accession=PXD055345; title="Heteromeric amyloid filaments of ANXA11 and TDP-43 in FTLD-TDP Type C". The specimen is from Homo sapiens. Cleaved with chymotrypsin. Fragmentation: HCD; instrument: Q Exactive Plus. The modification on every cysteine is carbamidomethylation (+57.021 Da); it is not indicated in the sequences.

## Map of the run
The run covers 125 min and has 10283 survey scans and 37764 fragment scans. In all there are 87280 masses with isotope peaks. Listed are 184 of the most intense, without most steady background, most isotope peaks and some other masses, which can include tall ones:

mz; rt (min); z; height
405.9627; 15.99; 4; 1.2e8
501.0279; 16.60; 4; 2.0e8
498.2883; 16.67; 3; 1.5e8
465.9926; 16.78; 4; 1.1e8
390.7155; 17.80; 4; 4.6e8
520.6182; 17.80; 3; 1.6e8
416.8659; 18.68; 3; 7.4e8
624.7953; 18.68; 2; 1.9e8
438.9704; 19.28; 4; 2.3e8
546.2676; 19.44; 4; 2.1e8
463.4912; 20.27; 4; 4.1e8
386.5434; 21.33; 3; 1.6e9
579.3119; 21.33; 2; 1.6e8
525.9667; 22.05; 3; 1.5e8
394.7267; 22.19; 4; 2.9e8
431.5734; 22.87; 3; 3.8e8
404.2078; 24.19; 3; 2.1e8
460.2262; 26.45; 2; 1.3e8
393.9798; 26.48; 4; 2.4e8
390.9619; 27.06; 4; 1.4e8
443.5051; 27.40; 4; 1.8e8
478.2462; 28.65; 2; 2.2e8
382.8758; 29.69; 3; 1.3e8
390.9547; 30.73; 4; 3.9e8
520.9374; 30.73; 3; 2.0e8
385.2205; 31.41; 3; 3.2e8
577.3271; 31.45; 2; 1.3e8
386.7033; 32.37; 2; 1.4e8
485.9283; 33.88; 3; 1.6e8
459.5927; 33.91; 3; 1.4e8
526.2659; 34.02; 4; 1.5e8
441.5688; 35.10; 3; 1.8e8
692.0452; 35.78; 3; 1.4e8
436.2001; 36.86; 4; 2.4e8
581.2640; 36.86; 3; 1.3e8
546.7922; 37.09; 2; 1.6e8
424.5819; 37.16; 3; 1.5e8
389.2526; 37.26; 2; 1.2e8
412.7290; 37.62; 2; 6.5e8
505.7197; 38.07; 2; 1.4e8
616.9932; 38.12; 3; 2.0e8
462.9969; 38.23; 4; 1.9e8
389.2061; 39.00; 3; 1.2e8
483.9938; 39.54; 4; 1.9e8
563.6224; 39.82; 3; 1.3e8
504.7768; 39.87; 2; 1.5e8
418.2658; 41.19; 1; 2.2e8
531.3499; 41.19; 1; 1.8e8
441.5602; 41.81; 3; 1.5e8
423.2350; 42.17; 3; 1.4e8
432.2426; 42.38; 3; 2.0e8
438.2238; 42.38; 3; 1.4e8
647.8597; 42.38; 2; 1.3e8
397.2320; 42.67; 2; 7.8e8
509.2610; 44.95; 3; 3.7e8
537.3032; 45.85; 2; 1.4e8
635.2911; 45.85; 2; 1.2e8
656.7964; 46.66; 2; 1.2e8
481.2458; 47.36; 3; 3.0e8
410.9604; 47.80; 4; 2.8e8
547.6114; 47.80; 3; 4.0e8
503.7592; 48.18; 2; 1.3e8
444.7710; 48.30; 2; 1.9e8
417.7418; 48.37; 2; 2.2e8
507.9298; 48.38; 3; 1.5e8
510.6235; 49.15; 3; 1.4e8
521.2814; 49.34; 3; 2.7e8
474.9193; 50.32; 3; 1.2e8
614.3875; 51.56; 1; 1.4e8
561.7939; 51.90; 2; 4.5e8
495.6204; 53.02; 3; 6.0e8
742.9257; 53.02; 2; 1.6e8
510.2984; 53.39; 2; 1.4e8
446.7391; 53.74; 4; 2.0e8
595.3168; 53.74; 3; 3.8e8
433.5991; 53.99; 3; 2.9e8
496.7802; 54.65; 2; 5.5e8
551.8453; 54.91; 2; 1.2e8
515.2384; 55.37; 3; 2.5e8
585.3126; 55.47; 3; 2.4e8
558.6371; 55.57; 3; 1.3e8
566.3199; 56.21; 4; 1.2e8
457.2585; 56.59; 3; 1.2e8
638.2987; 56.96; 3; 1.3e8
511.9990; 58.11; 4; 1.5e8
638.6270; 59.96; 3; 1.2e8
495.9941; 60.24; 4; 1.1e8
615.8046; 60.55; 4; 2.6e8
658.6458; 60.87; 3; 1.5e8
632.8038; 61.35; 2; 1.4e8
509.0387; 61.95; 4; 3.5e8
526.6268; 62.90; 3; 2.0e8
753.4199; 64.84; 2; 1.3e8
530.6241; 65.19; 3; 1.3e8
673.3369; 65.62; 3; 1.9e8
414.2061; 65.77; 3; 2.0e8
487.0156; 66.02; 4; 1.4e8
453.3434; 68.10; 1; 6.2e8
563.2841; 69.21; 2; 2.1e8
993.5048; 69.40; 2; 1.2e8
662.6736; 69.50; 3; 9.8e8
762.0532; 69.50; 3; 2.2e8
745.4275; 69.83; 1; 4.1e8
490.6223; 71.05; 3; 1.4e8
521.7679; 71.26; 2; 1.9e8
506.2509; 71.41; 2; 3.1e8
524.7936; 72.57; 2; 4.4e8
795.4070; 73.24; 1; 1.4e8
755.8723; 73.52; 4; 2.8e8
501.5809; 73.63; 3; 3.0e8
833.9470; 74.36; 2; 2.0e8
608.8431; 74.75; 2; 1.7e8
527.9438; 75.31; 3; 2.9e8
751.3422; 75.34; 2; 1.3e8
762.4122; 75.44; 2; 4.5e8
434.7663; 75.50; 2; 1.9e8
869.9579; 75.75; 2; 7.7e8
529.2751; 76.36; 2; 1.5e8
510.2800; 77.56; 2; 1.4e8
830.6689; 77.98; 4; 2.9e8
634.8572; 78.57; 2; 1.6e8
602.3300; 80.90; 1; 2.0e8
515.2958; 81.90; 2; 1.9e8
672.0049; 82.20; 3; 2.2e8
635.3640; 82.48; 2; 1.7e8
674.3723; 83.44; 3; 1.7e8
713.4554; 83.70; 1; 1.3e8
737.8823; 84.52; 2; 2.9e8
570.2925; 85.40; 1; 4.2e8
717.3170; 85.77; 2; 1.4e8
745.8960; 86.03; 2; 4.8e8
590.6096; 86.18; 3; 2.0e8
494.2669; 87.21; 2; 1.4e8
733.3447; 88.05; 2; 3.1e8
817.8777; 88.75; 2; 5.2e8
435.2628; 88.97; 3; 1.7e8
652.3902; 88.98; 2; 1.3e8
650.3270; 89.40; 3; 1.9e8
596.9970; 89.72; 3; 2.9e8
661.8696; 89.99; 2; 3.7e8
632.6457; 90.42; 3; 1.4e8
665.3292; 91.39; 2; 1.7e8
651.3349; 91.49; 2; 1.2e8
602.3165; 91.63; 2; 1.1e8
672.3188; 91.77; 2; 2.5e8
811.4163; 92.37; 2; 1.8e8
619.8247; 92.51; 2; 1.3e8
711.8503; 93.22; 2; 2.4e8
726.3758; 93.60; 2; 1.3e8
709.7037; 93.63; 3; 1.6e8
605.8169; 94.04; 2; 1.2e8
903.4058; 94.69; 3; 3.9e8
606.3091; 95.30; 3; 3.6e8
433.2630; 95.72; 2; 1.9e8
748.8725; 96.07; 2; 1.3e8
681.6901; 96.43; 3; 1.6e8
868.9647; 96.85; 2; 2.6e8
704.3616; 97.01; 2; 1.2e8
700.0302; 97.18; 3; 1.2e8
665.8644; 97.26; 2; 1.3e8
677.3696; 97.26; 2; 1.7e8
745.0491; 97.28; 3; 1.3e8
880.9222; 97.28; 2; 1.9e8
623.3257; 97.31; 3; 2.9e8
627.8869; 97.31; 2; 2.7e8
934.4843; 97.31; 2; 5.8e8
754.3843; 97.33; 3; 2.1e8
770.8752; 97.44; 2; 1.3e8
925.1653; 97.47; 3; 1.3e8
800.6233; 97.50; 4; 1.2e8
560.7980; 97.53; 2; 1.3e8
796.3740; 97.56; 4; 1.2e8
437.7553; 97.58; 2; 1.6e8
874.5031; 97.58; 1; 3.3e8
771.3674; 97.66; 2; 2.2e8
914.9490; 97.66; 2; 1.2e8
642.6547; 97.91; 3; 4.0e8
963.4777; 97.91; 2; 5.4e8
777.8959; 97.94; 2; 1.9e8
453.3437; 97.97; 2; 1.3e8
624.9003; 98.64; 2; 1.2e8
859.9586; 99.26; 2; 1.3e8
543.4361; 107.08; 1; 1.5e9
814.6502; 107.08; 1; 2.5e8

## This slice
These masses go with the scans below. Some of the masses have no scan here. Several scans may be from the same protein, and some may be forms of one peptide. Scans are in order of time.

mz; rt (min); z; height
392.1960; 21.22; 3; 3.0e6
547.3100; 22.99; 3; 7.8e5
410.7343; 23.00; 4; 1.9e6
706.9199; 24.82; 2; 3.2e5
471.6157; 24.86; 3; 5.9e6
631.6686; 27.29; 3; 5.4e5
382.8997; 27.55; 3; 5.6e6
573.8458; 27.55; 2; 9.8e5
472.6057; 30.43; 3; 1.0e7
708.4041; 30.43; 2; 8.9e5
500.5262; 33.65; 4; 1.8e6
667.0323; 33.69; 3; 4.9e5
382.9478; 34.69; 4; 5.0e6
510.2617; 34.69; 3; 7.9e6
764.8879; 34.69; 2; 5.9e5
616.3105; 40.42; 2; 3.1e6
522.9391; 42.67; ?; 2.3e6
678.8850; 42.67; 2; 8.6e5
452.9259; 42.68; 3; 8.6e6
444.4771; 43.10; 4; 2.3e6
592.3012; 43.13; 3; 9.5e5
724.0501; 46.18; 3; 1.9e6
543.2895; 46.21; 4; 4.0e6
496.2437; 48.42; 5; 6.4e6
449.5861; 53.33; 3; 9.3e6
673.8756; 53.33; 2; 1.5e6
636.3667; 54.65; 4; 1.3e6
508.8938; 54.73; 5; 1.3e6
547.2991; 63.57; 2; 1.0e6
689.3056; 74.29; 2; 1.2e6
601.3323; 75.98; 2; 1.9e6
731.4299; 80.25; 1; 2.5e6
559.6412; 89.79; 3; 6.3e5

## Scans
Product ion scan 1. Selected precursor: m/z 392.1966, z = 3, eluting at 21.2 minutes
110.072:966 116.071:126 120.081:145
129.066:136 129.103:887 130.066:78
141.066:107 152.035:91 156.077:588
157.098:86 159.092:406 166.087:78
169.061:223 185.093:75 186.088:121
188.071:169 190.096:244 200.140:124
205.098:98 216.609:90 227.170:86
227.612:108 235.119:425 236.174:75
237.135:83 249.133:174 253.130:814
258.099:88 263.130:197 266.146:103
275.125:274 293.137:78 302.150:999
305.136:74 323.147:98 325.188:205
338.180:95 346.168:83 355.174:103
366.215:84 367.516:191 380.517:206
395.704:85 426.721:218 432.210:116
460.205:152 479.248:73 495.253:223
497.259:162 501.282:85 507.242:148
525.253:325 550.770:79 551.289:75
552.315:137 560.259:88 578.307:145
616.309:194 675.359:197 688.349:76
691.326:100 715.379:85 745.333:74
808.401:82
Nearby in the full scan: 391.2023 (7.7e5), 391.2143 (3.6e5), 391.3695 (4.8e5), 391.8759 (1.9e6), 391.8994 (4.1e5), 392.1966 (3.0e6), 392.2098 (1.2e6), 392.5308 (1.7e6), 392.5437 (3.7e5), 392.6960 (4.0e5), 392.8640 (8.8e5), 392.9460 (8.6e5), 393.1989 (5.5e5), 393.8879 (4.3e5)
Peaks accounted for:
* 205.098 = y1
* 302.150 = y2
* 501.282 = y4
* 616.309 = y5
* 715.379 = y6
* 426.721 = y7^2
* 495.253 = y8^2
* 186.088 = b2
* 323.147 = b3
* 460.205 = b4
* 745.333 = b7
* 550.770 = y9-17^2
* 169.061 = b2-17
* 305.136 = b3-18
* 432.210 = a4
* 110.072 = immonium H
* 159.092 = immonium W
Candidates, best first:
- GQHHVDAKPW 99%
From: Major facilitator superfamily domain-containing protein 4A (MFSD4A, Q8N468)

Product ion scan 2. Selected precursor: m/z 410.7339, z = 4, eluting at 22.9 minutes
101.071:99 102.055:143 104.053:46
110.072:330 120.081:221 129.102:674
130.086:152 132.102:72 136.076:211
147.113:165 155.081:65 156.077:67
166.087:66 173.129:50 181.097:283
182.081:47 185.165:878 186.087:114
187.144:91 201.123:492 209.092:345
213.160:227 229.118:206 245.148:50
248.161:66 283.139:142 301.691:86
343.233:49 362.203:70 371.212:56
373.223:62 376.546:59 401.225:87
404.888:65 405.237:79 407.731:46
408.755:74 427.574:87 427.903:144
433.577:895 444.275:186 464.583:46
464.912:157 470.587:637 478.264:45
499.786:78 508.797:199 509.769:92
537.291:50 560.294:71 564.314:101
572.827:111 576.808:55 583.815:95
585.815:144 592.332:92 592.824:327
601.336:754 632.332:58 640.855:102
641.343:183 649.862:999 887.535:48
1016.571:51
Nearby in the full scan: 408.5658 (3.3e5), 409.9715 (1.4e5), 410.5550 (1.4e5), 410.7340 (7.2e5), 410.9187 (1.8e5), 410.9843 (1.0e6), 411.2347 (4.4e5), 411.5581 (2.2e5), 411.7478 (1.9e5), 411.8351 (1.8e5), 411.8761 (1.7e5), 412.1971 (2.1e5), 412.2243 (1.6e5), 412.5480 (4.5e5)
Peaks accounted for:
* 147.113 = y1
* 248.161 = y2
* 362.203 = y3
* 408.755 = y7^2
* 887.535 = y8
* 444.275 = y8^2
* 508.797 = y9^2
* 572.827 = y10^2
* 601.336 = y11^2
* 401.225 = y11^3
* 649.862 = y12^2
* 433.577 = y12^3
* 213.160 = b2
* 129.102 = y1-18
* 130.086 = y1-17
* 499.786 = y9-18^2
* 564.314 = y10-17^2
* 592.332 = y11-18^2
* 592.824 = y11-17^2
* 640.855 = y12-18^2
* 641.343 = y12-17^2
* 478.264 = b5-18
* 185.165 = a2
* 155.081 = internal PG
* 186.087 = internal GQ
* 201.123 = internal VE-28
* 229.118 = internal VE
* 283.139 = internal PGQ
* 101.071 = immonium Q
* 102.055 = immonium E
Candidates, best first:
- IVEPGQEAKRGINTK 99%
From: Isoform 2 of Ankyrin repeat and sterile alpha motif domain-containing protein 1B (ANKS1B, Q7Z6G8-2) (or a close relative)

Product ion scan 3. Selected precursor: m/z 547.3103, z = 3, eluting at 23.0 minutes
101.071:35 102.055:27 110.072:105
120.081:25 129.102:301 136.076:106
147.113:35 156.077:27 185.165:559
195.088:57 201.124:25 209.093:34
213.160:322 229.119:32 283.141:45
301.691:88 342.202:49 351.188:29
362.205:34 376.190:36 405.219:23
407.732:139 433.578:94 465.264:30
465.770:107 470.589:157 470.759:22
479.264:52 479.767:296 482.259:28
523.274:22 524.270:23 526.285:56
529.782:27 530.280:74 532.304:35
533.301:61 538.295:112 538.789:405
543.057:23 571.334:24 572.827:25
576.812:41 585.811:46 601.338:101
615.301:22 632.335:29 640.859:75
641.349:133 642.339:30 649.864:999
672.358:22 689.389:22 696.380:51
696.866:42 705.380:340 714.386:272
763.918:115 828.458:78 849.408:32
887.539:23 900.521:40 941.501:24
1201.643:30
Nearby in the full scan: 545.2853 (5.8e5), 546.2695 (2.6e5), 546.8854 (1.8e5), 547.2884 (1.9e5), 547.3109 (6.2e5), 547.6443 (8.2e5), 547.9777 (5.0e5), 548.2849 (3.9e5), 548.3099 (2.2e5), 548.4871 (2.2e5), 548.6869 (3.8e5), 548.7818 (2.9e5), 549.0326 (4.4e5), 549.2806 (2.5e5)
Same neutral mass as scan 2, at another charge and at about the same time. Recurring here: scan 2's b2, y1, y3, y8, y10^2, y11^2, y12^2 and y12^3.
Peaks accounted for:
* 147.113 = y1
* 362.205 = y3
* 532.304 = y5
* 887.539 = y8
* 572.827 = y10^2
* 601.338 = y11^2
* 649.864 = y12^2
* 433.578 = y12^3
* 714.386 = y13^2
* 763.918 = y14^2
* 213.160 = b2
* 342.202 = b3
* 129.102 = y1-18
* 640.859 = y12-18^2
* 641.349 = y12-17^2
* 705.380 = y13-18^2
* 185.165 = a2
* 201.124 = internal VE-28
* 229.119 = internal VE
* 283.141 = internal PGQ
* 101.071 = immonium Q
* 102.055 = immonium E
Candidates, best first:
- IVEPGQEAKRGINTK 99%
From: Isoform 2 of Ankyrin repeat and sterile alpha motif domain-containing protein 1B (ANKS1B, Q7Z6G8-2) (or a close relative)

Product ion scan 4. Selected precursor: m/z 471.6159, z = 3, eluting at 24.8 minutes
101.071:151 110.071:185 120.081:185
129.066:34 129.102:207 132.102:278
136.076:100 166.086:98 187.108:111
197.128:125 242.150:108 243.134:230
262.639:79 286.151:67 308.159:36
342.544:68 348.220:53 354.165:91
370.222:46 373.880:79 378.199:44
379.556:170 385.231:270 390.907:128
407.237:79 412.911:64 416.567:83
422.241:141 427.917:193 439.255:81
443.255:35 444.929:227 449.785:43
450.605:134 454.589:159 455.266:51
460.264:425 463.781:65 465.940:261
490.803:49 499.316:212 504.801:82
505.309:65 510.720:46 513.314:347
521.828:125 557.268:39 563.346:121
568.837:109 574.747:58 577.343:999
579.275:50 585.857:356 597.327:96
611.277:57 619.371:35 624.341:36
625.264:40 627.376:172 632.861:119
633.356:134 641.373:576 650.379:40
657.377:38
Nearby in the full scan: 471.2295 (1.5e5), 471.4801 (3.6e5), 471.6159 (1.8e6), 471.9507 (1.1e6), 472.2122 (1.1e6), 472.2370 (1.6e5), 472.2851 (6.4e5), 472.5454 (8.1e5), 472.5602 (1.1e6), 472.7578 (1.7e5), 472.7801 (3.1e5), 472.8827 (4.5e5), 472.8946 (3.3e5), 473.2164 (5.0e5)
Peaks accounted for:
* 132.102 = y1
* 407.237 = b6^2
* 463.781 = b7^2
* 513.314 = b8^2
* 577.343 = b9^2
* 641.373 = b10^2
* 242.150 = y2-18
* 243.134 = y2-17
* 455.266 = b7-17^2
* 504.801 = b8-17^2
* 632.861 = b10-17^2
* 465.940 = precursor-17^3
* 101.071 = immonium Q
* 633.356 = b10-17^2 M+1
Candidates, best first:
- KREKDRLVQQL 98%
From: ELKS/Rab6-interacting/CAST family member 1 (ERC1, Q8IUD2)

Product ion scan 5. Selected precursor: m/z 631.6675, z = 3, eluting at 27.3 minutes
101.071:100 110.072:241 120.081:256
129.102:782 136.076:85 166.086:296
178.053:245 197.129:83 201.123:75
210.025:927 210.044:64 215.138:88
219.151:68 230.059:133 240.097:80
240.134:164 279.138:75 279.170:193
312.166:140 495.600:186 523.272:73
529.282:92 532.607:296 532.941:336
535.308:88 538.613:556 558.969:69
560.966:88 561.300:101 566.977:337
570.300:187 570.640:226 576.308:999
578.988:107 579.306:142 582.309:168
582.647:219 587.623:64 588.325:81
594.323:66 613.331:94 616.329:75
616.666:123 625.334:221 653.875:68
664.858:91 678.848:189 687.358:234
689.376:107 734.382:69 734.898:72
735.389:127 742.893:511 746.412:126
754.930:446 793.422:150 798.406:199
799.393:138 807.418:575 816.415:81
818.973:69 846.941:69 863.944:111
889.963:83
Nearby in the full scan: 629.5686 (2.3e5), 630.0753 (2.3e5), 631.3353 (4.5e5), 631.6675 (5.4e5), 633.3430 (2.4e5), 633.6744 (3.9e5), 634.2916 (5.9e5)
Peaks accounted for:
* 166.086 = y1
* 279.170 = y2
* 535.308 = b4
* 735.389 = b6
* 579.306 = b9^2
* 678.848 = b11^2
* 742.893 = b12^2
* 807.418 = b13^2
* 570.300 = b9-18^2
* 734.382 = b12-17^2
* 798.406 = b13-18^2
* 101.071 = a1
* 625.334 = precursor-18^3
* 110.072 = immonium H
* 120.081 = immonium F
Candidates, best first:
- QRLHAEHERQAKELF picked at isotope +1 99%
From: ELKS/Rab6-interacting/CAST family member 1 (ERC1, Q8IUD2)

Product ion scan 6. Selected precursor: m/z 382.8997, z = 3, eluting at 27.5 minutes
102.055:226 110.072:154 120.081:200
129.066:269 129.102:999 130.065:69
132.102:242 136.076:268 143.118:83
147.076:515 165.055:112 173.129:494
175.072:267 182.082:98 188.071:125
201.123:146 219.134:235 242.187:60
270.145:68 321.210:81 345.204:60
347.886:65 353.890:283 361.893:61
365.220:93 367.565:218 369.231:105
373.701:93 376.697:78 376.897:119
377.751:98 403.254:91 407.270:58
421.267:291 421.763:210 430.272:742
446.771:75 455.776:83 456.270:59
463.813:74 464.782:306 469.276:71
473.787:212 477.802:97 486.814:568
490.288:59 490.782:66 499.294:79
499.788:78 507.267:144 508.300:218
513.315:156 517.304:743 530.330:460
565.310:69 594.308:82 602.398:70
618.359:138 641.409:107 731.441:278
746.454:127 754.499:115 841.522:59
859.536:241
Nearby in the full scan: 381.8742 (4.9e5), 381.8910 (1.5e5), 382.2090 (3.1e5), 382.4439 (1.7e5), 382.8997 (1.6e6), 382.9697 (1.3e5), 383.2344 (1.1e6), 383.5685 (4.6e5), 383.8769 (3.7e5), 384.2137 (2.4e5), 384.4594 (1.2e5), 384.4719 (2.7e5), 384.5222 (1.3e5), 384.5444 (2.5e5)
Peaks accounted for:
* 132.102 = y1
* 219.134 = y2
* 602.398 = y5
* 731.441 = y6
* 859.536 = y7
* 430.272 = y7^2
* 486.814 = y8^2
* 530.330 = y9^2
* 353.890 = y9^3
* 175.072 = b2
* 464.782 = b8^2
* 508.300 = b9^2
* 201.123 = y2-18
* 841.522 = y7-18
* 421.267 = y7-18^2
* 421.763 = y7-17^2
* 270.145 = b3-18
* 455.776 = b8-18^2
* 456.270 = b8-17^2
* 499.294 = b9-18^2
* 499.788 = b9-17^2
* 147.076 = a2
* 376.897 = precursor-18^3
* 242.187 = internal LK
* 513.315 = internal KERV
* 102.055 = immonium E
Candidates, best first:
- SSLKERVKSL 99%
From: ELKS/Rab6-interacting/CAST family member 1 (ERC1, Q8IUD2)

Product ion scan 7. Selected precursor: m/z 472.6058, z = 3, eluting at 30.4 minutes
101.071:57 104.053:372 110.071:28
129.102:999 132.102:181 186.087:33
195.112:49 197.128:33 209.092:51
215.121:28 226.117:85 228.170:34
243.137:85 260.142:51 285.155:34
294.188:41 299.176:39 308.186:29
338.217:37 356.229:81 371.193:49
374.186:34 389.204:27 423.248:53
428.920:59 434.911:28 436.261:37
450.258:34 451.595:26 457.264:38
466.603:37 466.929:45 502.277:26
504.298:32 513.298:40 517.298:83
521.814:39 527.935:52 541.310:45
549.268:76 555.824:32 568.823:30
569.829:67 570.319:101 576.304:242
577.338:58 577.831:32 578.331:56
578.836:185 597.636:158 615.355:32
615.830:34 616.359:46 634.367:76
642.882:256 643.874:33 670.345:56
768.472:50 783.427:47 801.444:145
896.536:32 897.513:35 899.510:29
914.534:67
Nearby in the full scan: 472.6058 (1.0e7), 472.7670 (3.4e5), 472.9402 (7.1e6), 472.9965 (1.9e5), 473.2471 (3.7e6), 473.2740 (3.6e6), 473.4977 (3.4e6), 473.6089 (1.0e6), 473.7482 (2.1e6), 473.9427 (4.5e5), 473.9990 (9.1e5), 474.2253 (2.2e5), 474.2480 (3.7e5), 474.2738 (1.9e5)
Peaks accounted for:
* 132.102 = y1
* 389.204 = y3
* 517.298 = y4
* 616.359 = y5
* 801.444 = y7
* 914.534 = y8
* 521.814 = y9^2
* 578.836 = y10^2
* 642.882 = y11^2
* 260.142 = b2
* 374.186 = b3
* 502.277 = b4
* 615.355 = b5
* 308.186 = b5^2
* 899.510 = b8
* 450.258 = b8^2
* 578.331 = b10^2
* 243.137 = y2-18
* 371.193 = y3-18
* 897.513 = y8-17
* 513.298 = y9-17^2
* 570.319 = y10-17^2
* 634.367 = y11-17^2
* 299.176 = b5-18^2
* 783.427 = b7-17
* 569.829 = b10-17^2
* 466.603 = precursor-18^3
* 466.929 = precursor-17^3
* 186.087 = internal GQ
* 228.170 = internal VK
* 285.155 = internal GQV
* 356.229 = internal NKI
* 101.071 = immonium Q
* 104.053 = immonium M
Candidates, best first:
- MKNKIGQVKQEL 99%
From: a variant or close relative of ELKS/Rab6-interacting/CAST family member 1 (ERC1, Q8IUD2)

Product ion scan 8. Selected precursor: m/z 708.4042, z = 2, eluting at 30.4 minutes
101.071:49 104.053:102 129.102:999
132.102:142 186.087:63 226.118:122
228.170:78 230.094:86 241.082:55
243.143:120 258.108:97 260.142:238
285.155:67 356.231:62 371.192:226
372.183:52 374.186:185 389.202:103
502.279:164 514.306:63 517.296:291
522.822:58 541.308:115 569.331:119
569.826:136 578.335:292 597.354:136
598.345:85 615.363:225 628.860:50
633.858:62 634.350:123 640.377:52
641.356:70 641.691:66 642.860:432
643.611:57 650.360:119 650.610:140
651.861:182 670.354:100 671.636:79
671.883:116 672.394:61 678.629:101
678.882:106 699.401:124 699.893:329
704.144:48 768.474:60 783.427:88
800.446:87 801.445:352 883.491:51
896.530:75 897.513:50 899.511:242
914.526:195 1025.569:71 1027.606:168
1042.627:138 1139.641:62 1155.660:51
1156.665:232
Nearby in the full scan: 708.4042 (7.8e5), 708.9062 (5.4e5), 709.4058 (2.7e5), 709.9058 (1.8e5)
Same neutral mass as scan 7, in a different charge state and at about the same time. Recurring here: scan 7's b5, b8, b10^2, y1, y3, y4, y7 and y8.
Peaks accounted for:
* 132.102 = y1
* 389.202 = y3
* 517.296 = y4
* 801.445 = y7
* 914.526 = y8
* 1042.627 = y9
* 1156.665 = y10
* 260.142 = b2
* 374.186 = b3
* 502.279 = b4
* 615.363 = b5
* 800.446 = b7
* 899.511 = b8
* 1027.606 = b9
* 514.306 = b9^2
* 1155.660 = b10
* 578.335 = b10^2
* 642.860 = b11^2
* 371.192 = y3-18
* 1139.641 = y10-17
* 597.354 = b5-18
* 569.331 = b10-18^2
* 569.826 = b10-17^2
* 633.858 = b11-18^2
* 634.350 = b11-17^2
* 699.401 = precursor-18^2
* 699.893 = precursor-17^2
* 186.087 = internal GQ
* 228.170 = internal VK
* 243.143 = internal KN
* 258.108 = internal QE
* 285.155 = internal GQV
* 356.231 = internal NKI
* 101.071 = immonium Q
* 104.053 = immonium M
Candidates, best first:
- MKNKIGQVKQEL 99%
From: a variant or close relative of ELKS/Rab6-interacting/CAST family member 1 (ERC1, Q8IUD2)

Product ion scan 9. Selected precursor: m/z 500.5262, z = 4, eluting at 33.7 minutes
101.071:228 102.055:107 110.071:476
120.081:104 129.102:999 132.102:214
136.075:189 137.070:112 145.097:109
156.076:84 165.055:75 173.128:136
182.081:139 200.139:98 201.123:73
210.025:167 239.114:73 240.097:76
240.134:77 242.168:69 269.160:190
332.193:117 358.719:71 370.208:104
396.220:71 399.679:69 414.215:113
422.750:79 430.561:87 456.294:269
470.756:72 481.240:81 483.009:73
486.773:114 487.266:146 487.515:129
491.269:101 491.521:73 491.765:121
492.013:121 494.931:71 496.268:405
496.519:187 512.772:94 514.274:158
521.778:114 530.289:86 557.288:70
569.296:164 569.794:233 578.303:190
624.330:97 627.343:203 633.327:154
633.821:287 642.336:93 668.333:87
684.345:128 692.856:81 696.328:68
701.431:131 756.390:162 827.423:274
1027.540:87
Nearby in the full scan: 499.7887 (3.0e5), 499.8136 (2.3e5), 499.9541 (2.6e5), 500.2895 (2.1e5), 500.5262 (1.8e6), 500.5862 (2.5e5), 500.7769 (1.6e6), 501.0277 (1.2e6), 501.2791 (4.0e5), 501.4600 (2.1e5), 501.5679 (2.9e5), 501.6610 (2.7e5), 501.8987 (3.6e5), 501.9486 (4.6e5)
Peaks accounted for:
* 132.102 = y1
* 269.160 = y2
* 370.208 = y3
* 627.343 = y5
* 756.390 = y6
* 827.423 = y7
* 414.215 = y7^2
* 470.756 = y8^2
* 1027.540 = y9
* 514.274 = y9^2
* 578.303 = y10^2
* 642.336 = y11^2
* 692.856 = y12^2
* 624.330 = y17^3
* 200.139 = b2
* 358.719 = b7^2
* 422.750 = b8^2
* 486.773 = b9^2
* 530.289 = b10^2
* 481.240 = y4-18
* 569.296 = y10-18^2
* 569.794 = y10-17^2
* 633.327 = y11-18^2
* 633.821 = y11-17^2
* 684.345 = y12-17^2
* 521.778 = b10-17^2
* 496.268 = precursor-17^4
* 173.128 = internal LS-28
* 201.123 = internal LS
* 239.114 = internal TH
* 101.071 = immonium Q
* 102.055 = immonium E
* 110.071 = immonium H
* 496.519 = precursor-17^4 M+1
Candidates, best first:
- KAKLSSTQQSLAEKETHL 99%
From: ELKS/Rab6-interacting/CAST family member 1 (ERC1, Q8IUD2)

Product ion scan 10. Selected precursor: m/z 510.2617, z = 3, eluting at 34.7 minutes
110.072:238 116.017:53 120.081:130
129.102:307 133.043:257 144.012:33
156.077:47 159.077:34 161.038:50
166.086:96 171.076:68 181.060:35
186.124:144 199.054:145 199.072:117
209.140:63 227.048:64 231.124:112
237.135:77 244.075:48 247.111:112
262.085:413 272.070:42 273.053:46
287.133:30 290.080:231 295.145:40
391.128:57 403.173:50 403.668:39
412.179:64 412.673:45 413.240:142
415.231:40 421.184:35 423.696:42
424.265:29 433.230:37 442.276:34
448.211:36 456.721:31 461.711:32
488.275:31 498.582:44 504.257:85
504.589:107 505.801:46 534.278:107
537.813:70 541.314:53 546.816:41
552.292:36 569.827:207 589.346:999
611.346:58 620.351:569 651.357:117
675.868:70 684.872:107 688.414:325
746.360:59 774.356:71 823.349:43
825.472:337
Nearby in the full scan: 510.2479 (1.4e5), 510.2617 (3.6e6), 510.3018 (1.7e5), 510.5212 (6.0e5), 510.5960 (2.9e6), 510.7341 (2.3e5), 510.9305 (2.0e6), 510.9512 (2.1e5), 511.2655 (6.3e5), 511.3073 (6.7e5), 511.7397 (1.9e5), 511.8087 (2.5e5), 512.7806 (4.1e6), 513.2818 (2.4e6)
Peaks accounted for:
* 166.086 = y1
* 589.346 = y5
* 688.414 = y6
* 825.472 = y7
* 413.240 = y7^2
* 505.801 = y9^2
* 541.314 = y10^2
* 569.827 = y11^2
* 620.351 = y12^2
* 684.872 = y13^2
* 290.080 = b2
* 391.128 = b3
* 421.184 = b8^2
* 611.346 = y12-18^2
* 675.868 = y13-18^2
* 272.070 = b2-18
* 823.349 = b8-18
* 412.179 = b8-18^2
* 412.673 = b8-17^2
* 461.711 = b9-18^2
* 133.043 = a1
* 262.085 = a2
* 504.257 = precursor-18^3
* 504.589 = precursor-17^3
* 159.077 = internal TG
* 186.124 = internal GK
* 209.140 = internal HV-28
* 237.135 = internal HV
* 287.133 = internal TGAG
* 424.265 = internal VPRA
* 110.072 = immonium H
* 120.081 = immonium F
Candidates, best first:
- CETGAGKHVPRAVF 99%
From: Tubulin alpha-4A chain (TUBA4A, P68366)

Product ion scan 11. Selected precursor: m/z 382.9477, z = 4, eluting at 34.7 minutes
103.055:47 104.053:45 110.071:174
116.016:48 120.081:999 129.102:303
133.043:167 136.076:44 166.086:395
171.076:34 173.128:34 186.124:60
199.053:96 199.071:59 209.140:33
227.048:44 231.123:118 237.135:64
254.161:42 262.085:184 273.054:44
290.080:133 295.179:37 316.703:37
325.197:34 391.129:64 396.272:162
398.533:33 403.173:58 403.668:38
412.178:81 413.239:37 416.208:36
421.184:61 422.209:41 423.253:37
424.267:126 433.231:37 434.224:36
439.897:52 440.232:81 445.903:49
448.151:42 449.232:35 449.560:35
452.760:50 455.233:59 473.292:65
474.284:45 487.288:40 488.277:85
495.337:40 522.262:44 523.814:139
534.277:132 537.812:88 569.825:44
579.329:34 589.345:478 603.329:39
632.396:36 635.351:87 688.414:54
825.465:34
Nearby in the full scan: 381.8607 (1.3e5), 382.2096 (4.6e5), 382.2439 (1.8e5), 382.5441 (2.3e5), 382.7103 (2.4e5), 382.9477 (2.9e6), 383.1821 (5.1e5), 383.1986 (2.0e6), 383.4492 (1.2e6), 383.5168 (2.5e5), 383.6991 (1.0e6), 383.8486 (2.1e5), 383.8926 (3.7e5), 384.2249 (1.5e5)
Same neutral mass as scan 10, in a different charge state and at about the same time. The peaks in common include scan 10's b3, b8^2, y1, y5, y6, y7, y7^2 and y11^2.
Peaks accounted for:
* 166.086 = y1
* 589.345 = y5
* 295.179 = y5^2
* 688.414 = y6
* 825.465 = y7
* 413.239 = y7^2
* 569.825 = y11^2
* 290.080 = b2
* 391.129 = b3
* 448.151 = b4
* 421.184 = b8^2
* 398.533 = b11^3
* 422.209 = b12^3
* 455.233 = b13^3
* 474.284 = y4-18
* 412.178 = b8-18^2
* 133.043 = a1
* 262.085 = a2
* 186.124 = internal GK
* 209.140 = internal HV-28
* 237.135 = internal HV
* 254.161 = internal PR
* 325.197 = internal PRA
* 424.267 = internal VPRA
* 110.071 = immonium H
* 120.081 = immonium F
Candidates, best first:
- CETGAGKHVPRAVF 99%
From: Tubulin alpha-4A chain (TUBA4A, P68366)

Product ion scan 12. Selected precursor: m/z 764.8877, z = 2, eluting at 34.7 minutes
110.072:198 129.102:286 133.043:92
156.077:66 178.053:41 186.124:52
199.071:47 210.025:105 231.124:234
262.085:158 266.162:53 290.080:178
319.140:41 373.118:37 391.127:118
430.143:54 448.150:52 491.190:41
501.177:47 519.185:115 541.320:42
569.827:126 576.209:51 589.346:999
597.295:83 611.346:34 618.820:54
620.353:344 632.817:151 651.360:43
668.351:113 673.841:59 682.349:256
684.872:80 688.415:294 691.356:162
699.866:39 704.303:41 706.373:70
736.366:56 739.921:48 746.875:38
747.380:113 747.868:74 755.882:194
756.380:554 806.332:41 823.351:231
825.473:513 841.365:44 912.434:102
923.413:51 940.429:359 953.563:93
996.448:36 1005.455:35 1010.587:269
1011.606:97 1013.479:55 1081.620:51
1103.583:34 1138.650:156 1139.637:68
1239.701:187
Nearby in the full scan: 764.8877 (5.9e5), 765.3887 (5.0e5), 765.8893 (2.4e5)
Same neutral mass as scan 11, at another charge and at about the same time. The peaks in common include that scan's b2, b3, b4, y5, y6, y7 and y11^2.
Peaks accounted for:
* 589.346 = y5
* 688.415 = y6
* 825.473 = y7
* 953.563 = y8
* 1010.587 = y9
* 1081.620 = y10
* 541.320 = y10^2
* 1138.650 = y11
* 569.827 = y11^2
* 1239.701 = y12
* 620.353 = y12^2
* 684.872 = y13^2
* 290.080 = b2
* 391.127 = b3
* 448.150 = b4
* 519.185 = b5
* 576.209 = b6
* 704.303 = b7
* 841.365 = b8
* 940.429 = b9
* 597.295 = b11^2
* 632.817 = b12^2
* 682.349 = b13^2
* 611.346 = y12-18^2
* 373.118 = b3-18
* 430.143 = b4-18
* 501.177 = b5-18
* 823.351 = b8-18
* 923.413 = b9-17
* 673.841 = b13-17^2
* 133.043 = a1
* 262.085 = a2
* 491.190 = a5
* 912.434 = a9
* 755.882 = precursor-18^2
* 756.380 = precursor-17^2
* 186.124 = internal GK
* 266.162 = internal KH
* 110.072 = immonium H
Candidates, best first:
- CETGAGKHVPRAVF 99%
From: Tubulin alpha-4A chain (TUBA4A, P68366)

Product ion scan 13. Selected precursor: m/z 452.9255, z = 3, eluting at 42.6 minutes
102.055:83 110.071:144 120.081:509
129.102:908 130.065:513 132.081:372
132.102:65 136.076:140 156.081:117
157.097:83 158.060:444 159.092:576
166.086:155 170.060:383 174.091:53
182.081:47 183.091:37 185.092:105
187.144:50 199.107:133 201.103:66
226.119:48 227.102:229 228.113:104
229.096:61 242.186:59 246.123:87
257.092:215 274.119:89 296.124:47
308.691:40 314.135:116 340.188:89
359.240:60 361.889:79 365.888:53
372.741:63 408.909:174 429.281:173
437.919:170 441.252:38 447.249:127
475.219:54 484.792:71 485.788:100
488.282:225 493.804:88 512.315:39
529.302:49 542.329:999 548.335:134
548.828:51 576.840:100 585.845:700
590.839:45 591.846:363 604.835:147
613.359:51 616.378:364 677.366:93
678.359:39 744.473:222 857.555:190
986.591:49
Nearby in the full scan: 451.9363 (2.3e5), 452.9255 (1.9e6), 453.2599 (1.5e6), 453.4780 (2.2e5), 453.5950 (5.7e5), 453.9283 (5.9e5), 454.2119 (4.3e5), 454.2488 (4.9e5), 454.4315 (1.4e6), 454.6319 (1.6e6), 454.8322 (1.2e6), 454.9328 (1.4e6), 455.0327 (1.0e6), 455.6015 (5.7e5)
Peaks accounted for:
* 132.102 = y1
* 359.240 = y3
* 488.282 = y4
* 616.378 = y5
* 308.691 = y5^2
* 744.473 = y6
* 372.741 = y6^2
* 857.555 = y7
* 429.281 = y7^2
* 986.591 = y8
* 493.804 = y8^2
* 542.329 = y9^2
* 361.889 = y9^3
* 585.845 = y10^2
* 274.119 = b2
* 484.792 = y8-18^2
* 576.840 = y10-18^2
* 246.123 = a2
* 447.249 = precursor-17^3
* 296.124 = internal SPE-18
* 314.135 = internal SPE
* 340.188 = internal PEL
* 102.055 = immonium E
* 159.092 = immonium W
Candidates, best first:
- WSPELKKERAL 99%
From: ELKS/Rab6-interacting/CAST family member 1 (ERC1, Q8IUD2)

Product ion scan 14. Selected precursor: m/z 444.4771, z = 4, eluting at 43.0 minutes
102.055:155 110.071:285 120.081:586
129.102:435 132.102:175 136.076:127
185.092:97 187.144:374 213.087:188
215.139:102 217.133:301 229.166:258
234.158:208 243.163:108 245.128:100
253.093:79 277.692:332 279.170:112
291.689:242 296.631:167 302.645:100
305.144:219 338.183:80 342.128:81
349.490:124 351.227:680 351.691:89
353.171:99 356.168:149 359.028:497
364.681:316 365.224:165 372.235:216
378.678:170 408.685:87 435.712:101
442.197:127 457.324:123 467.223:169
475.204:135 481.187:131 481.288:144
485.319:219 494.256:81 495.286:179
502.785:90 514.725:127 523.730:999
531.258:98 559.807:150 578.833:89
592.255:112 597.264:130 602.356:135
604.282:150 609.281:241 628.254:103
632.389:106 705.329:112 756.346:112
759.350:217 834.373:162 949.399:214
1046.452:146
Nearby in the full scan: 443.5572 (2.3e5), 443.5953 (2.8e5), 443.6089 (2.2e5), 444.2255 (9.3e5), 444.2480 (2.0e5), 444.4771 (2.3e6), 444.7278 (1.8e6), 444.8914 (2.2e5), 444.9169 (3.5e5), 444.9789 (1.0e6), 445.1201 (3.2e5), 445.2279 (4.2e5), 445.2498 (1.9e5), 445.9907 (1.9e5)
Peaks accounted for:
* 338.183 = y2
* 467.223 = y3
* 604.282 = y4
* 302.645 = y4^2
* 705.329 = y5
* 353.171 = y5^2
* 834.373 = y6
* 949.399 = y7
* 475.204 = y7^2
* 1046.452 = y8
* 523.730 = y8^2
* 349.490 = y8^3
* 597.264 = y9^2
* 372.235 = b3
* 485.319 = b4
* 243.163 = b4^2
* 291.689 = b5^2
* 365.224 = b6^2
* 408.685 = y6-18^2
* 514.725 = y8-18^2
* 234.158 = b4-18^2
* 457.324 = a4
* 185.092 = internal PD-28
* 213.087 = internal PD
* 217.133 = internal PF-28
* 245.128 = internal PF
* 342.128 = internal PDE
* 102.055 = immonium E
* 110.071 = immonium H
* 120.081 = immonium F
* 136.076 = immonium Y
Candidates, best first:
- SRKLPFPDETHERY 99%
From: GPI-anchor transamidase component GPAA1 (GPAA1, O43292)
Likely interfering peptide: KPMHDFL (2+), giving y1 132.102, y2 279.170, b4 494.256, y4 531.258, b5 609.281, b6 756.346, y6 759.350

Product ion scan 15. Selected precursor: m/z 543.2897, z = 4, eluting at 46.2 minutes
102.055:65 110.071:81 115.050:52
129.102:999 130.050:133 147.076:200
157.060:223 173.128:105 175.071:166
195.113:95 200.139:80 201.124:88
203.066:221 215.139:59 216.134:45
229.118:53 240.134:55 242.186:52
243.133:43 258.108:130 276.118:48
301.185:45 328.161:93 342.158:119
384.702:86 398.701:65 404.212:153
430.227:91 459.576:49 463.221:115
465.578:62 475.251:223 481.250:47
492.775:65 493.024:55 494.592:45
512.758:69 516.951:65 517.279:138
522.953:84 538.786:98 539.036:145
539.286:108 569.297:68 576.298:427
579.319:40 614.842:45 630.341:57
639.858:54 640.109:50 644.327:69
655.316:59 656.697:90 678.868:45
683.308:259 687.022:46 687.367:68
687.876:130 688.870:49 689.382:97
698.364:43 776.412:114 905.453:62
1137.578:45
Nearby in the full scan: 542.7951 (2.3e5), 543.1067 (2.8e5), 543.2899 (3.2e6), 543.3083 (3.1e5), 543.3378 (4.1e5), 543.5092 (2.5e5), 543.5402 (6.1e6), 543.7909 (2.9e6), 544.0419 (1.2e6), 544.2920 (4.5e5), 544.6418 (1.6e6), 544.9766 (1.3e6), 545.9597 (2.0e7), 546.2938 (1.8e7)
Peaks accounted for:
* 147.076 = y1
* 276.118 = y2
* 404.212 = y3
* 475.251 = y4
* 576.298 = y5
* 689.382 = y6
* 776.412 = y7
* 905.453 = y8
* 517.279 = y9^2
* 687.876 = y12^2
* 656.697 = y17^3
* 492.775 = y17^4
* 203.066 = b2
* 683.308 = b6
* 342.158 = b6^2
* 398.701 = b7^2
* 463.221 = b8^2
* 512.758 = b9^2
* 1137.578 = b10
* 569.297 = b10^2
* 465.578 = b12^3
* 494.592 = b13^3
* 130.050 = y1-17
* 258.108 = y2-18
* 614.842 = y11-17^2
* 678.868 = y12-18^2
* 175.071 = a2
* 655.316 = a6
* 538.786 = precursor-18^4
* 539.036 = precursor-17^4
* 173.128 = internal SL-28
* 200.139 = internal AK
* 201.124 = internal SL
* 215.139 = internal LT
* 216.134 = internal SK
* 229.118 = internal EV
* 242.186 = internal LK
* 243.133 = internal IE
* 301.185 = internal TAK
* 430.227 = internal TAKE
* 481.250 = internal SKQH
* 102.055 = immonium E
* 110.071 = immonium H
* 493.024 = y17^4 M+1
* 539.286 = precursor-17^4 M+1
Candidates, best first:
- SDSKQHIEVLKESLTAKEQ 99%
From: ELKS/Rab6-interacting/CAST family member 1 (ERC1, Q8IUD2)

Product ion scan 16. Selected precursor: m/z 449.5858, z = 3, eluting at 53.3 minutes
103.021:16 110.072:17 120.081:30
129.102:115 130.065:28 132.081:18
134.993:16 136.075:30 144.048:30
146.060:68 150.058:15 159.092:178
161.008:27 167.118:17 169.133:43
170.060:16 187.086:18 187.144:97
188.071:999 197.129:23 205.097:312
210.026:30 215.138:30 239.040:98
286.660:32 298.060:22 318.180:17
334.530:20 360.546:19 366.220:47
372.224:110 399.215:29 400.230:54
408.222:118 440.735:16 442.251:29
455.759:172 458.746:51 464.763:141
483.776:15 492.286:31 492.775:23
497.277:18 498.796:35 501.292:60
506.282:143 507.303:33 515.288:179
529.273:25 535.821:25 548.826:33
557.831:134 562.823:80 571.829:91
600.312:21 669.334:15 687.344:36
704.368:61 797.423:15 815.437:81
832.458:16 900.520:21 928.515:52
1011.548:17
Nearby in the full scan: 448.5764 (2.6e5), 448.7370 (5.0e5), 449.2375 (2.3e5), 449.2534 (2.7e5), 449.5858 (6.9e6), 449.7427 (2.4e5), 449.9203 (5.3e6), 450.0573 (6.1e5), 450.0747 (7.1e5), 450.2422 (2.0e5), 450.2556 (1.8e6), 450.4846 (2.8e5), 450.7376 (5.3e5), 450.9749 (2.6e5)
Peaks accounted for:
* 205.097 = y1
* 318.180 = y2
* 400.230 = b3
* 529.273 = b4
* 600.312 = b5
* 687.344 = b6
* 815.437 = b7
* 408.222 = b7^2
* 928.515 = b8
* 464.763 = b8^2
* 515.288 = b9^2
* 571.829 = b10^2
* 187.086 = y1-18
* 669.334 = b6-18
* 797.423 = b7-18
* 399.215 = b7-18^2
* 455.759 = b8-18^2
* 1011.548 = b9-18
* 506.282 = b9-18^2
* 562.823 = b10-18^2
* 900.520 = a8
* 187.144 = internal IT-28
* 197.129 = internal IT-18
* 215.138 = internal IT
* 159.092 = immonium W
Candidates, best first:
- RKDEASKITIW 99%
From: ELKS/Rab6-interacting/CAST family member 1 (ERC1, Q8IUD2)

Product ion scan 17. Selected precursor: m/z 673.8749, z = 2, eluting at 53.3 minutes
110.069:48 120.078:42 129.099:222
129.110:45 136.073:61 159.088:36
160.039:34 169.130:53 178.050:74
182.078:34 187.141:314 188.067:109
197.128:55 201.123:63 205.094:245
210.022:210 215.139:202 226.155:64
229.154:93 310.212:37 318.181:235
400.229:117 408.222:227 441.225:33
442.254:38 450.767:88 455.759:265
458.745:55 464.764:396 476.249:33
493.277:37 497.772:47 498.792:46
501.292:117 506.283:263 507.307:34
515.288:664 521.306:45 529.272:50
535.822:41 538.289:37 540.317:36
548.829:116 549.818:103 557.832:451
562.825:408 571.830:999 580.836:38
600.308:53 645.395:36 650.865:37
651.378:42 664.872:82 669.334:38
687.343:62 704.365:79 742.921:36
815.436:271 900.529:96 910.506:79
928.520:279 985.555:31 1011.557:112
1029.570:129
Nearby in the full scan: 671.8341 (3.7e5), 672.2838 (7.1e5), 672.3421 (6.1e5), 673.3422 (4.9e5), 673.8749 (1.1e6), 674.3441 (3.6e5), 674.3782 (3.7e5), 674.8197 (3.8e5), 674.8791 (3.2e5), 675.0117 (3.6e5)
Same neutral mass as scan 16, at another charge and at about the same time. Recurring here: scan 16's b6, b7, b7^2, b8, b8^2, b9^2, b10^2 and y2.
Peaks accounted for:
* 318.181 = y2
* 400.229 = b3
* 529.272 = b4
* 600.308 = b5
* 687.343 = b6
* 815.436 = b7
* 408.222 = b7^2
* 928.520 = b8
* 464.764 = b8^2
* 1029.570 = b9
* 515.288 = b9^2
* 571.830 = b10^2
* 669.334 = b6-18
* 910.506 = b8-18
* 455.759 = b8-18^2
* 1011.557 = b9-18
* 506.283 = b9-18^2
* 562.825 = b10-18^2
* 900.529 = a8
* 664.872 = precursor-18^2
* 197.128 = internal IT-18
* 215.139 = internal IT
Candidates, best first:
- RKDEASKITIW 99%
From: ELKS/Rab6-interacting/CAST family member 1 (ERC1, Q8IUD2)

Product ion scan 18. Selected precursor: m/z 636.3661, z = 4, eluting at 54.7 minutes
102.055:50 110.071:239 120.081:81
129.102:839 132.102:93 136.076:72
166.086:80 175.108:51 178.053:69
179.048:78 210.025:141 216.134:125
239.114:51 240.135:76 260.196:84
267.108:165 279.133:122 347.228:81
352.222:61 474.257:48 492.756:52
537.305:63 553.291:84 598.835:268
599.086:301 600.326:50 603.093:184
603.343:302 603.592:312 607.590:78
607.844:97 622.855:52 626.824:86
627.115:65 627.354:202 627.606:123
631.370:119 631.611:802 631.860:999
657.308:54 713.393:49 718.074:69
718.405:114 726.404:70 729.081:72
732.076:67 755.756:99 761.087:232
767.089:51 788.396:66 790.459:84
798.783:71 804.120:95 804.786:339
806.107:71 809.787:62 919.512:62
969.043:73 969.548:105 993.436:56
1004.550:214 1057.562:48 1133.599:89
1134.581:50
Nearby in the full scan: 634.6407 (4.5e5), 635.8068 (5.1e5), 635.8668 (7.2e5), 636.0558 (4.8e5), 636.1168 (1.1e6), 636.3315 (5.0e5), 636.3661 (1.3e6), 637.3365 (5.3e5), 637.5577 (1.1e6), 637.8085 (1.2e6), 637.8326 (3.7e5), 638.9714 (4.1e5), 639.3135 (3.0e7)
Peaks accounted for:
* 132.102 = y1
* 260.196 = y2
* 347.228 = y3
* 352.222 = y6^2
* 804.786 = y20^3
* 492.756 = b8^2
* 537.305 = b13^3
* 919.512 = b15^2
* 969.043 = b16^2
* 732.076 = b18^3
* 761.087 = b19^3
* 240.135 = b2-18
* 631.370 = precursor-18^4
* 631.611 = precursor-17^4
* 102.055 = immonium E
* 631.860 = precursor-17^4 M+1
* 969.548 = b16^2 M+1
Candidates, best first:
- KEVLRENDLLRKDVEVKESKL picked at isotope +2 90%
From: ELKS/Rab6-interacting/CAST family member 1 (ERC1, Q8IUD2)

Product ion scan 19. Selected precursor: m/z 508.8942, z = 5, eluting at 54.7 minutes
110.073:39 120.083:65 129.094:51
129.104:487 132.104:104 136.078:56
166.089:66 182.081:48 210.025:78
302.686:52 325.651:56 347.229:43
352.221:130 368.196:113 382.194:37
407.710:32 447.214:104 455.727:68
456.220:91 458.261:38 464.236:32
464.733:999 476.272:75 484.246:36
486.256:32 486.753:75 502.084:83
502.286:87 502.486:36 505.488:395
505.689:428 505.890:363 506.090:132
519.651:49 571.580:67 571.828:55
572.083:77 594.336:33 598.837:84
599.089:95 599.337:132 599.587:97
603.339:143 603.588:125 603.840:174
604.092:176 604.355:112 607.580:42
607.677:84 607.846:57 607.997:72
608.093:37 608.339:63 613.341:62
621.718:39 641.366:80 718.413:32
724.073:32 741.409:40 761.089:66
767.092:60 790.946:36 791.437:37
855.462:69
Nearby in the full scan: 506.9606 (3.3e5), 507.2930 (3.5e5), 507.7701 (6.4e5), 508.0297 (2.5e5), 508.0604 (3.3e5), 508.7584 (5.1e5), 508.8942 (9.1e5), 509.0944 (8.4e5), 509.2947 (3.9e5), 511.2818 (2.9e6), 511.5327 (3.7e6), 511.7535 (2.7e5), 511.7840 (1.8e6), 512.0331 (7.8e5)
Peaks accounted for:
* 132.104 = y1
* 347.229 = y3
* 476.272 = y4
* 302.686 = y5^2
* 352.221 = y6^2
* 519.651 = y13^3
* 613.341 = b15^3
* 761.089 = b19^3
* 458.261 = y4-18
* 484.246 = b8-17^2
* 505.488 = precursor-17^5
* 505.689 = precursor-17^5 M+1
* 505.890 = precursor-17^5 M+2
* 506.090 = precursor-17^5 M+3
Candidates, best first:
- KEVLRENDLLRKDVEVKESKL 90%
From: ELKS/Rab6-interacting/CAST family member 1 (ERC1, Q8IUD2)

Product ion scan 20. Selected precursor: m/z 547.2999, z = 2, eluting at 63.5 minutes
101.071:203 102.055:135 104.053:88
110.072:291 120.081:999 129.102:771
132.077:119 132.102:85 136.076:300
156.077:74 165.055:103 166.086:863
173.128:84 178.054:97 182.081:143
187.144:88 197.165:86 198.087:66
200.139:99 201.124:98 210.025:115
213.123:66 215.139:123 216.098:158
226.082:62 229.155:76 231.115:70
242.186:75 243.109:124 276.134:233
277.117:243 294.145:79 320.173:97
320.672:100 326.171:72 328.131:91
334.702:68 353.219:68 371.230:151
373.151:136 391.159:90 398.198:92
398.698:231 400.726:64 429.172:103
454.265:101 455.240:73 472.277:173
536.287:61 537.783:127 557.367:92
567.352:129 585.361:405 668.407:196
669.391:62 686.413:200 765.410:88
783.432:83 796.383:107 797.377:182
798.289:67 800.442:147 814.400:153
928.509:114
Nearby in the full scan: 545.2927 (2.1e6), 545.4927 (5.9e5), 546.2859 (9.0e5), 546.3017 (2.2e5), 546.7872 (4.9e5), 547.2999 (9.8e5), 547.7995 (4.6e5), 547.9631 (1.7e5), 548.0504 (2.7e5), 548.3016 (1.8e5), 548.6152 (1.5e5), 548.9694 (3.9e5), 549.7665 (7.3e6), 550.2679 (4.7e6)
Peaks accounted for:
* 166.086 = y1
* 294.145 = y2
* 242.186 = b2
* 371.230 = b3
* 472.277 = b4
* 585.361 = b5
* 686.413 = b6
* 800.442 = b7
* 400.726 = b7^2
* 928.509 = b8
* 276.134 = y2-18
* 277.117 = y2-17
* 391.159 = y3-17
* 353.219 = b3-18
* 454.265 = b4-18
* 567.352 = b5-18
* 668.407 = b6-18
* 669.391 = b6-17
* 334.702 = b6-18^2
* 783.432 = b7-17
* 557.367 = a5
* 187.144 = internal TL-28
* 198.087 = internal TN-18
* 215.139 = internal TL
* 216.098 = internal TN
* 243.109 = internal NQ
* 101.071 = immonium Q
* 102.055 = immonium E
* 120.081 = immonium F
Candidates, best first:
- KLETLTNQF 99%
From: ELKS/Rab6-interacting/CAST family member 1 (ERC1, Q8IUD2)

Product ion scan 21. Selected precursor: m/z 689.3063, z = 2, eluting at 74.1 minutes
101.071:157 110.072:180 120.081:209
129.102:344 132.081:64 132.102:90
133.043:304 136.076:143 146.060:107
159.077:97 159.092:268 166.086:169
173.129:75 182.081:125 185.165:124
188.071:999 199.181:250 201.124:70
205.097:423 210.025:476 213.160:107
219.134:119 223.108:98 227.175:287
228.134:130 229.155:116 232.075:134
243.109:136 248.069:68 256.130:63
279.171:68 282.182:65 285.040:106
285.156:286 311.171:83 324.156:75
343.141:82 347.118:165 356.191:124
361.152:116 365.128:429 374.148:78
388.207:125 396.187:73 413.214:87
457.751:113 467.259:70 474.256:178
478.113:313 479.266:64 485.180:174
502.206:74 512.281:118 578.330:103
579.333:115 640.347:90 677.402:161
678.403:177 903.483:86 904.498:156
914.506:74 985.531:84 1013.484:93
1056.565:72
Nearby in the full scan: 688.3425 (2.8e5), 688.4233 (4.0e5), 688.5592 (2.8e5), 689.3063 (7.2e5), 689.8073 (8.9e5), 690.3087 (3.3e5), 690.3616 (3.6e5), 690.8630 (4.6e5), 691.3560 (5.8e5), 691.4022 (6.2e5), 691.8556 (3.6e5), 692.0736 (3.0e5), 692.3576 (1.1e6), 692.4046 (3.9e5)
Peaks accounted for:
* 205.097 = y1
* 365.128 = y2
* 285.156 = b3
* 356.191 = b4
* 413.214 = b5
* 512.281 = b6
* 640.347 = b7
* 1013.484 = b11
* 347.118 = y2-18
* 396.187 = b5-17
* 129.102 = a2
* 228.134 = internal AGV
* 243.109 = internal GNA
* 374.148 = internal MGNA
* 101.071 = immonium Q
* 133.043 = immonium C(cam)
* 159.092 = immonium W
Candidates, best first:
- VGQAGVQMGNACW 99%
From: Tubulin alpha-4A chain (TUBA4A, P68366)

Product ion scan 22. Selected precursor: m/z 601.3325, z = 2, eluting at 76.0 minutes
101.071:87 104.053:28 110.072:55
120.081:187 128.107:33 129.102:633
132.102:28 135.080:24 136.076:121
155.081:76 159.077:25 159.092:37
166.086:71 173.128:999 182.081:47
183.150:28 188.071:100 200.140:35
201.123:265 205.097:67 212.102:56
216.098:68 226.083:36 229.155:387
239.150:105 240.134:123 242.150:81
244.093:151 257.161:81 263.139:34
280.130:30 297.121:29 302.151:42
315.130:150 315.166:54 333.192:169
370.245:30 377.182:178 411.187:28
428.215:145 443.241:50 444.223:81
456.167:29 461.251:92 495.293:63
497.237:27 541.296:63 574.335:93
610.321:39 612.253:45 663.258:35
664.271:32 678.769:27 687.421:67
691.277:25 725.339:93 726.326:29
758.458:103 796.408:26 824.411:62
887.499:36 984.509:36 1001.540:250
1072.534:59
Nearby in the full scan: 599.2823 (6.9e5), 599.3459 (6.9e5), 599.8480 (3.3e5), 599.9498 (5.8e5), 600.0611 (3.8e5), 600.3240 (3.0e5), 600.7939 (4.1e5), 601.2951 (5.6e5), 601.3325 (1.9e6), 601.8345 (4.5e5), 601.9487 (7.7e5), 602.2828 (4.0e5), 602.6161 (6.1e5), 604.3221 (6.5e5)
Peaks accounted for:
* 205.097 = y1
* 333.192 = y2
* 461.251 = y3
* 574.335 = y4
* 687.421 = y5
* 758.458 = y6
* 887.499 = y7
* 1001.540 = y8
* 201.123 = b2
* 315.166 = b3
* 443.241 = y3-18
* 444.223 = y3-17
* 984.509 = y8-17
* 497.237 = b5-18
* 610.321 = b6-18
* 173.128 = a2
* 297.121 = internal NEA-18
* 315.130 = internal NEA
* 370.245 = internal IQK
* 428.215 = internal NEAL
* 101.071 = immonium Q
* 159.092 = immonium W
Candidates, best first:
- TVNEALIQKW 99%
From: Probable E3 ubiquitin-protein ligase HERC4 (HERC4, Q5GLZ8)

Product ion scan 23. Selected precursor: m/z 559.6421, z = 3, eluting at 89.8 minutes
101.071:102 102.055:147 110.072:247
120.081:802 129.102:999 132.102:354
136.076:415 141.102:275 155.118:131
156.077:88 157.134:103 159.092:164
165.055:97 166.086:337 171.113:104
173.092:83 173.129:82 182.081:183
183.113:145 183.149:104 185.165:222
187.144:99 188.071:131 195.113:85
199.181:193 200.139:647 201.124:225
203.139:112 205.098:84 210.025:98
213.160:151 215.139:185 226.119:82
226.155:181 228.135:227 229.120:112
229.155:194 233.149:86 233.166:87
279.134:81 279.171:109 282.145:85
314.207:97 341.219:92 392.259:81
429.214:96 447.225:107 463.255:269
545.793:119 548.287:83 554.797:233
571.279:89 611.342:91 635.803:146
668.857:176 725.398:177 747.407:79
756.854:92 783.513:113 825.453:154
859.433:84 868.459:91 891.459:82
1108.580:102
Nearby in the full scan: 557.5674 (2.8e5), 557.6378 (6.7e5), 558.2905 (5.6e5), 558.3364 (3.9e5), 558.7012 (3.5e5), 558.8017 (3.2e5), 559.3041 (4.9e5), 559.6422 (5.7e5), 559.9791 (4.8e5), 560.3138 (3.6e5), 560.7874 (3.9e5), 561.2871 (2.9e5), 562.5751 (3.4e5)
Peaks accounted for:
* 132.102 = y1
* 233.149 = y2
* 1108.580 = y9
* 554.797 = y9^2
* 611.342 = y10^2
* 668.857 = y11^2
* 725.398 = y12^2
* 228.135 = b2
* 341.219 = b3
* 215.139 = y2-18
* 545.793 = y9-18^2
* 200.139 = a2
* 747.407 = internal PKYTEK
* 102.055 = immonium E
* 136.076 = immonium Y
Candidates, best first:
- NLLDLPKYTEKETL 90%
From: Probable E3 ubiquitin-protein ligase HERC4 (HERC4, Q5GLZ8)

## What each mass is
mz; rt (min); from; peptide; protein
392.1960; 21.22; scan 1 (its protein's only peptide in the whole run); GQHHVDAKPW; MFSD4A (rests on one peptide)
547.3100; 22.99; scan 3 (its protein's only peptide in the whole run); IVEPGQEAKRGINTK; ANKS1B (or a close relative) (rests on one peptide)
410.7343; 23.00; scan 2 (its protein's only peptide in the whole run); IVEPGQEAKRGINTK; ANKS1B (or a close relative) (rests on one peptide)
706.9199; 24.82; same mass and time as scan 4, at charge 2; KREKDRLVQQL; ERC1
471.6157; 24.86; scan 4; KREKDRLVQQL; ERC1
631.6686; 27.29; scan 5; QRLHAEHERQAKELF picked at isotope +1; ERC1
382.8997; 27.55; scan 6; SSLKERVKSL; ERC1
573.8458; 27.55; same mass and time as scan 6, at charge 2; SSLKERVKSL; ERC1
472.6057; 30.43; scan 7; MKNKIGQVKQEL; a variant or close relative of ERC1
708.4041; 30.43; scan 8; MKNKIGQVKQEL; a variant or close relative of ERC1
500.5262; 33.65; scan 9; KAKLSSTQQSLAEKETHL; ERC1
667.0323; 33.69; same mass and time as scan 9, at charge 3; KAKLSSTQQSLAEKETHL; ERC1
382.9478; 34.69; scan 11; CETGAGKHVPRAVF; TUBA4A
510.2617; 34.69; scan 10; CETGAGKHVPRAVF; TUBA4A
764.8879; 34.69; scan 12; CETGAGKHVPRAVF; TUBA4A
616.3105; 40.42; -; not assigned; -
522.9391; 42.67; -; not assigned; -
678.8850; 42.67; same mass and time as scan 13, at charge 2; WSPELKKERAL; ERC1
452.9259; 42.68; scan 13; WSPELKKERAL; ERC1
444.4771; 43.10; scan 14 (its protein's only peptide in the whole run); SRKLPFPDETHERY; GPAA1 (rests on one peptide)
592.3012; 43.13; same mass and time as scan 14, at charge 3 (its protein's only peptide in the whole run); SRKLPFPDETHERY; GPAA1 (rests on one peptide)
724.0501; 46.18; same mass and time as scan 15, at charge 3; SDSKQHIEVLKESLTAKEQ; ERC1
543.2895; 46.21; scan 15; SDSKQHIEVLKESLTAKEQ; ERC1
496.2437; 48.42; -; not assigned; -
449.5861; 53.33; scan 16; RKDEASKITIW; ERC1
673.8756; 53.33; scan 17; RKDEASKITIW; ERC1
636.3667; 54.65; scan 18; KEVLRENDLLRKDVEVKESKL picked at isotope +2; ERC1
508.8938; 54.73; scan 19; KEVLRENDLLRKDVEVKESKL; ERC1
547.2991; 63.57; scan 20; KLETLTNQF; ERC1
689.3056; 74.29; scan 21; VGQAGVQMGNACW; TUBA4A
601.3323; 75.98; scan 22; TVNEALIQKW; HERC4
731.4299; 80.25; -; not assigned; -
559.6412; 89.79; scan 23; NLLDLPKYTEKETL; HERC4

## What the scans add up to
- Scans 4, 5, 6, 7, 8, 9, 13, 15, 16, 17, 18, 19 and 20: 10 peptides of ELKS/Rab6-interacting/CAST family member 1 (ERC1, Q8IUD2) or of its close relatives.
- Scans 10, 11, 12 and 21: 2 peptides of Tubulin alpha-4A chain (TUBA4A, P68366). These scans cover residues 9-21 and 54-67 of its 448 residues.
- Scans 22 and 23: 2 peptides of Probable E3 ubiquitin-protein ligase HERC4 (HERC4, Q5GLZ8). These scans cover residues 401-410 and 1027-1040 of its 1057 residues.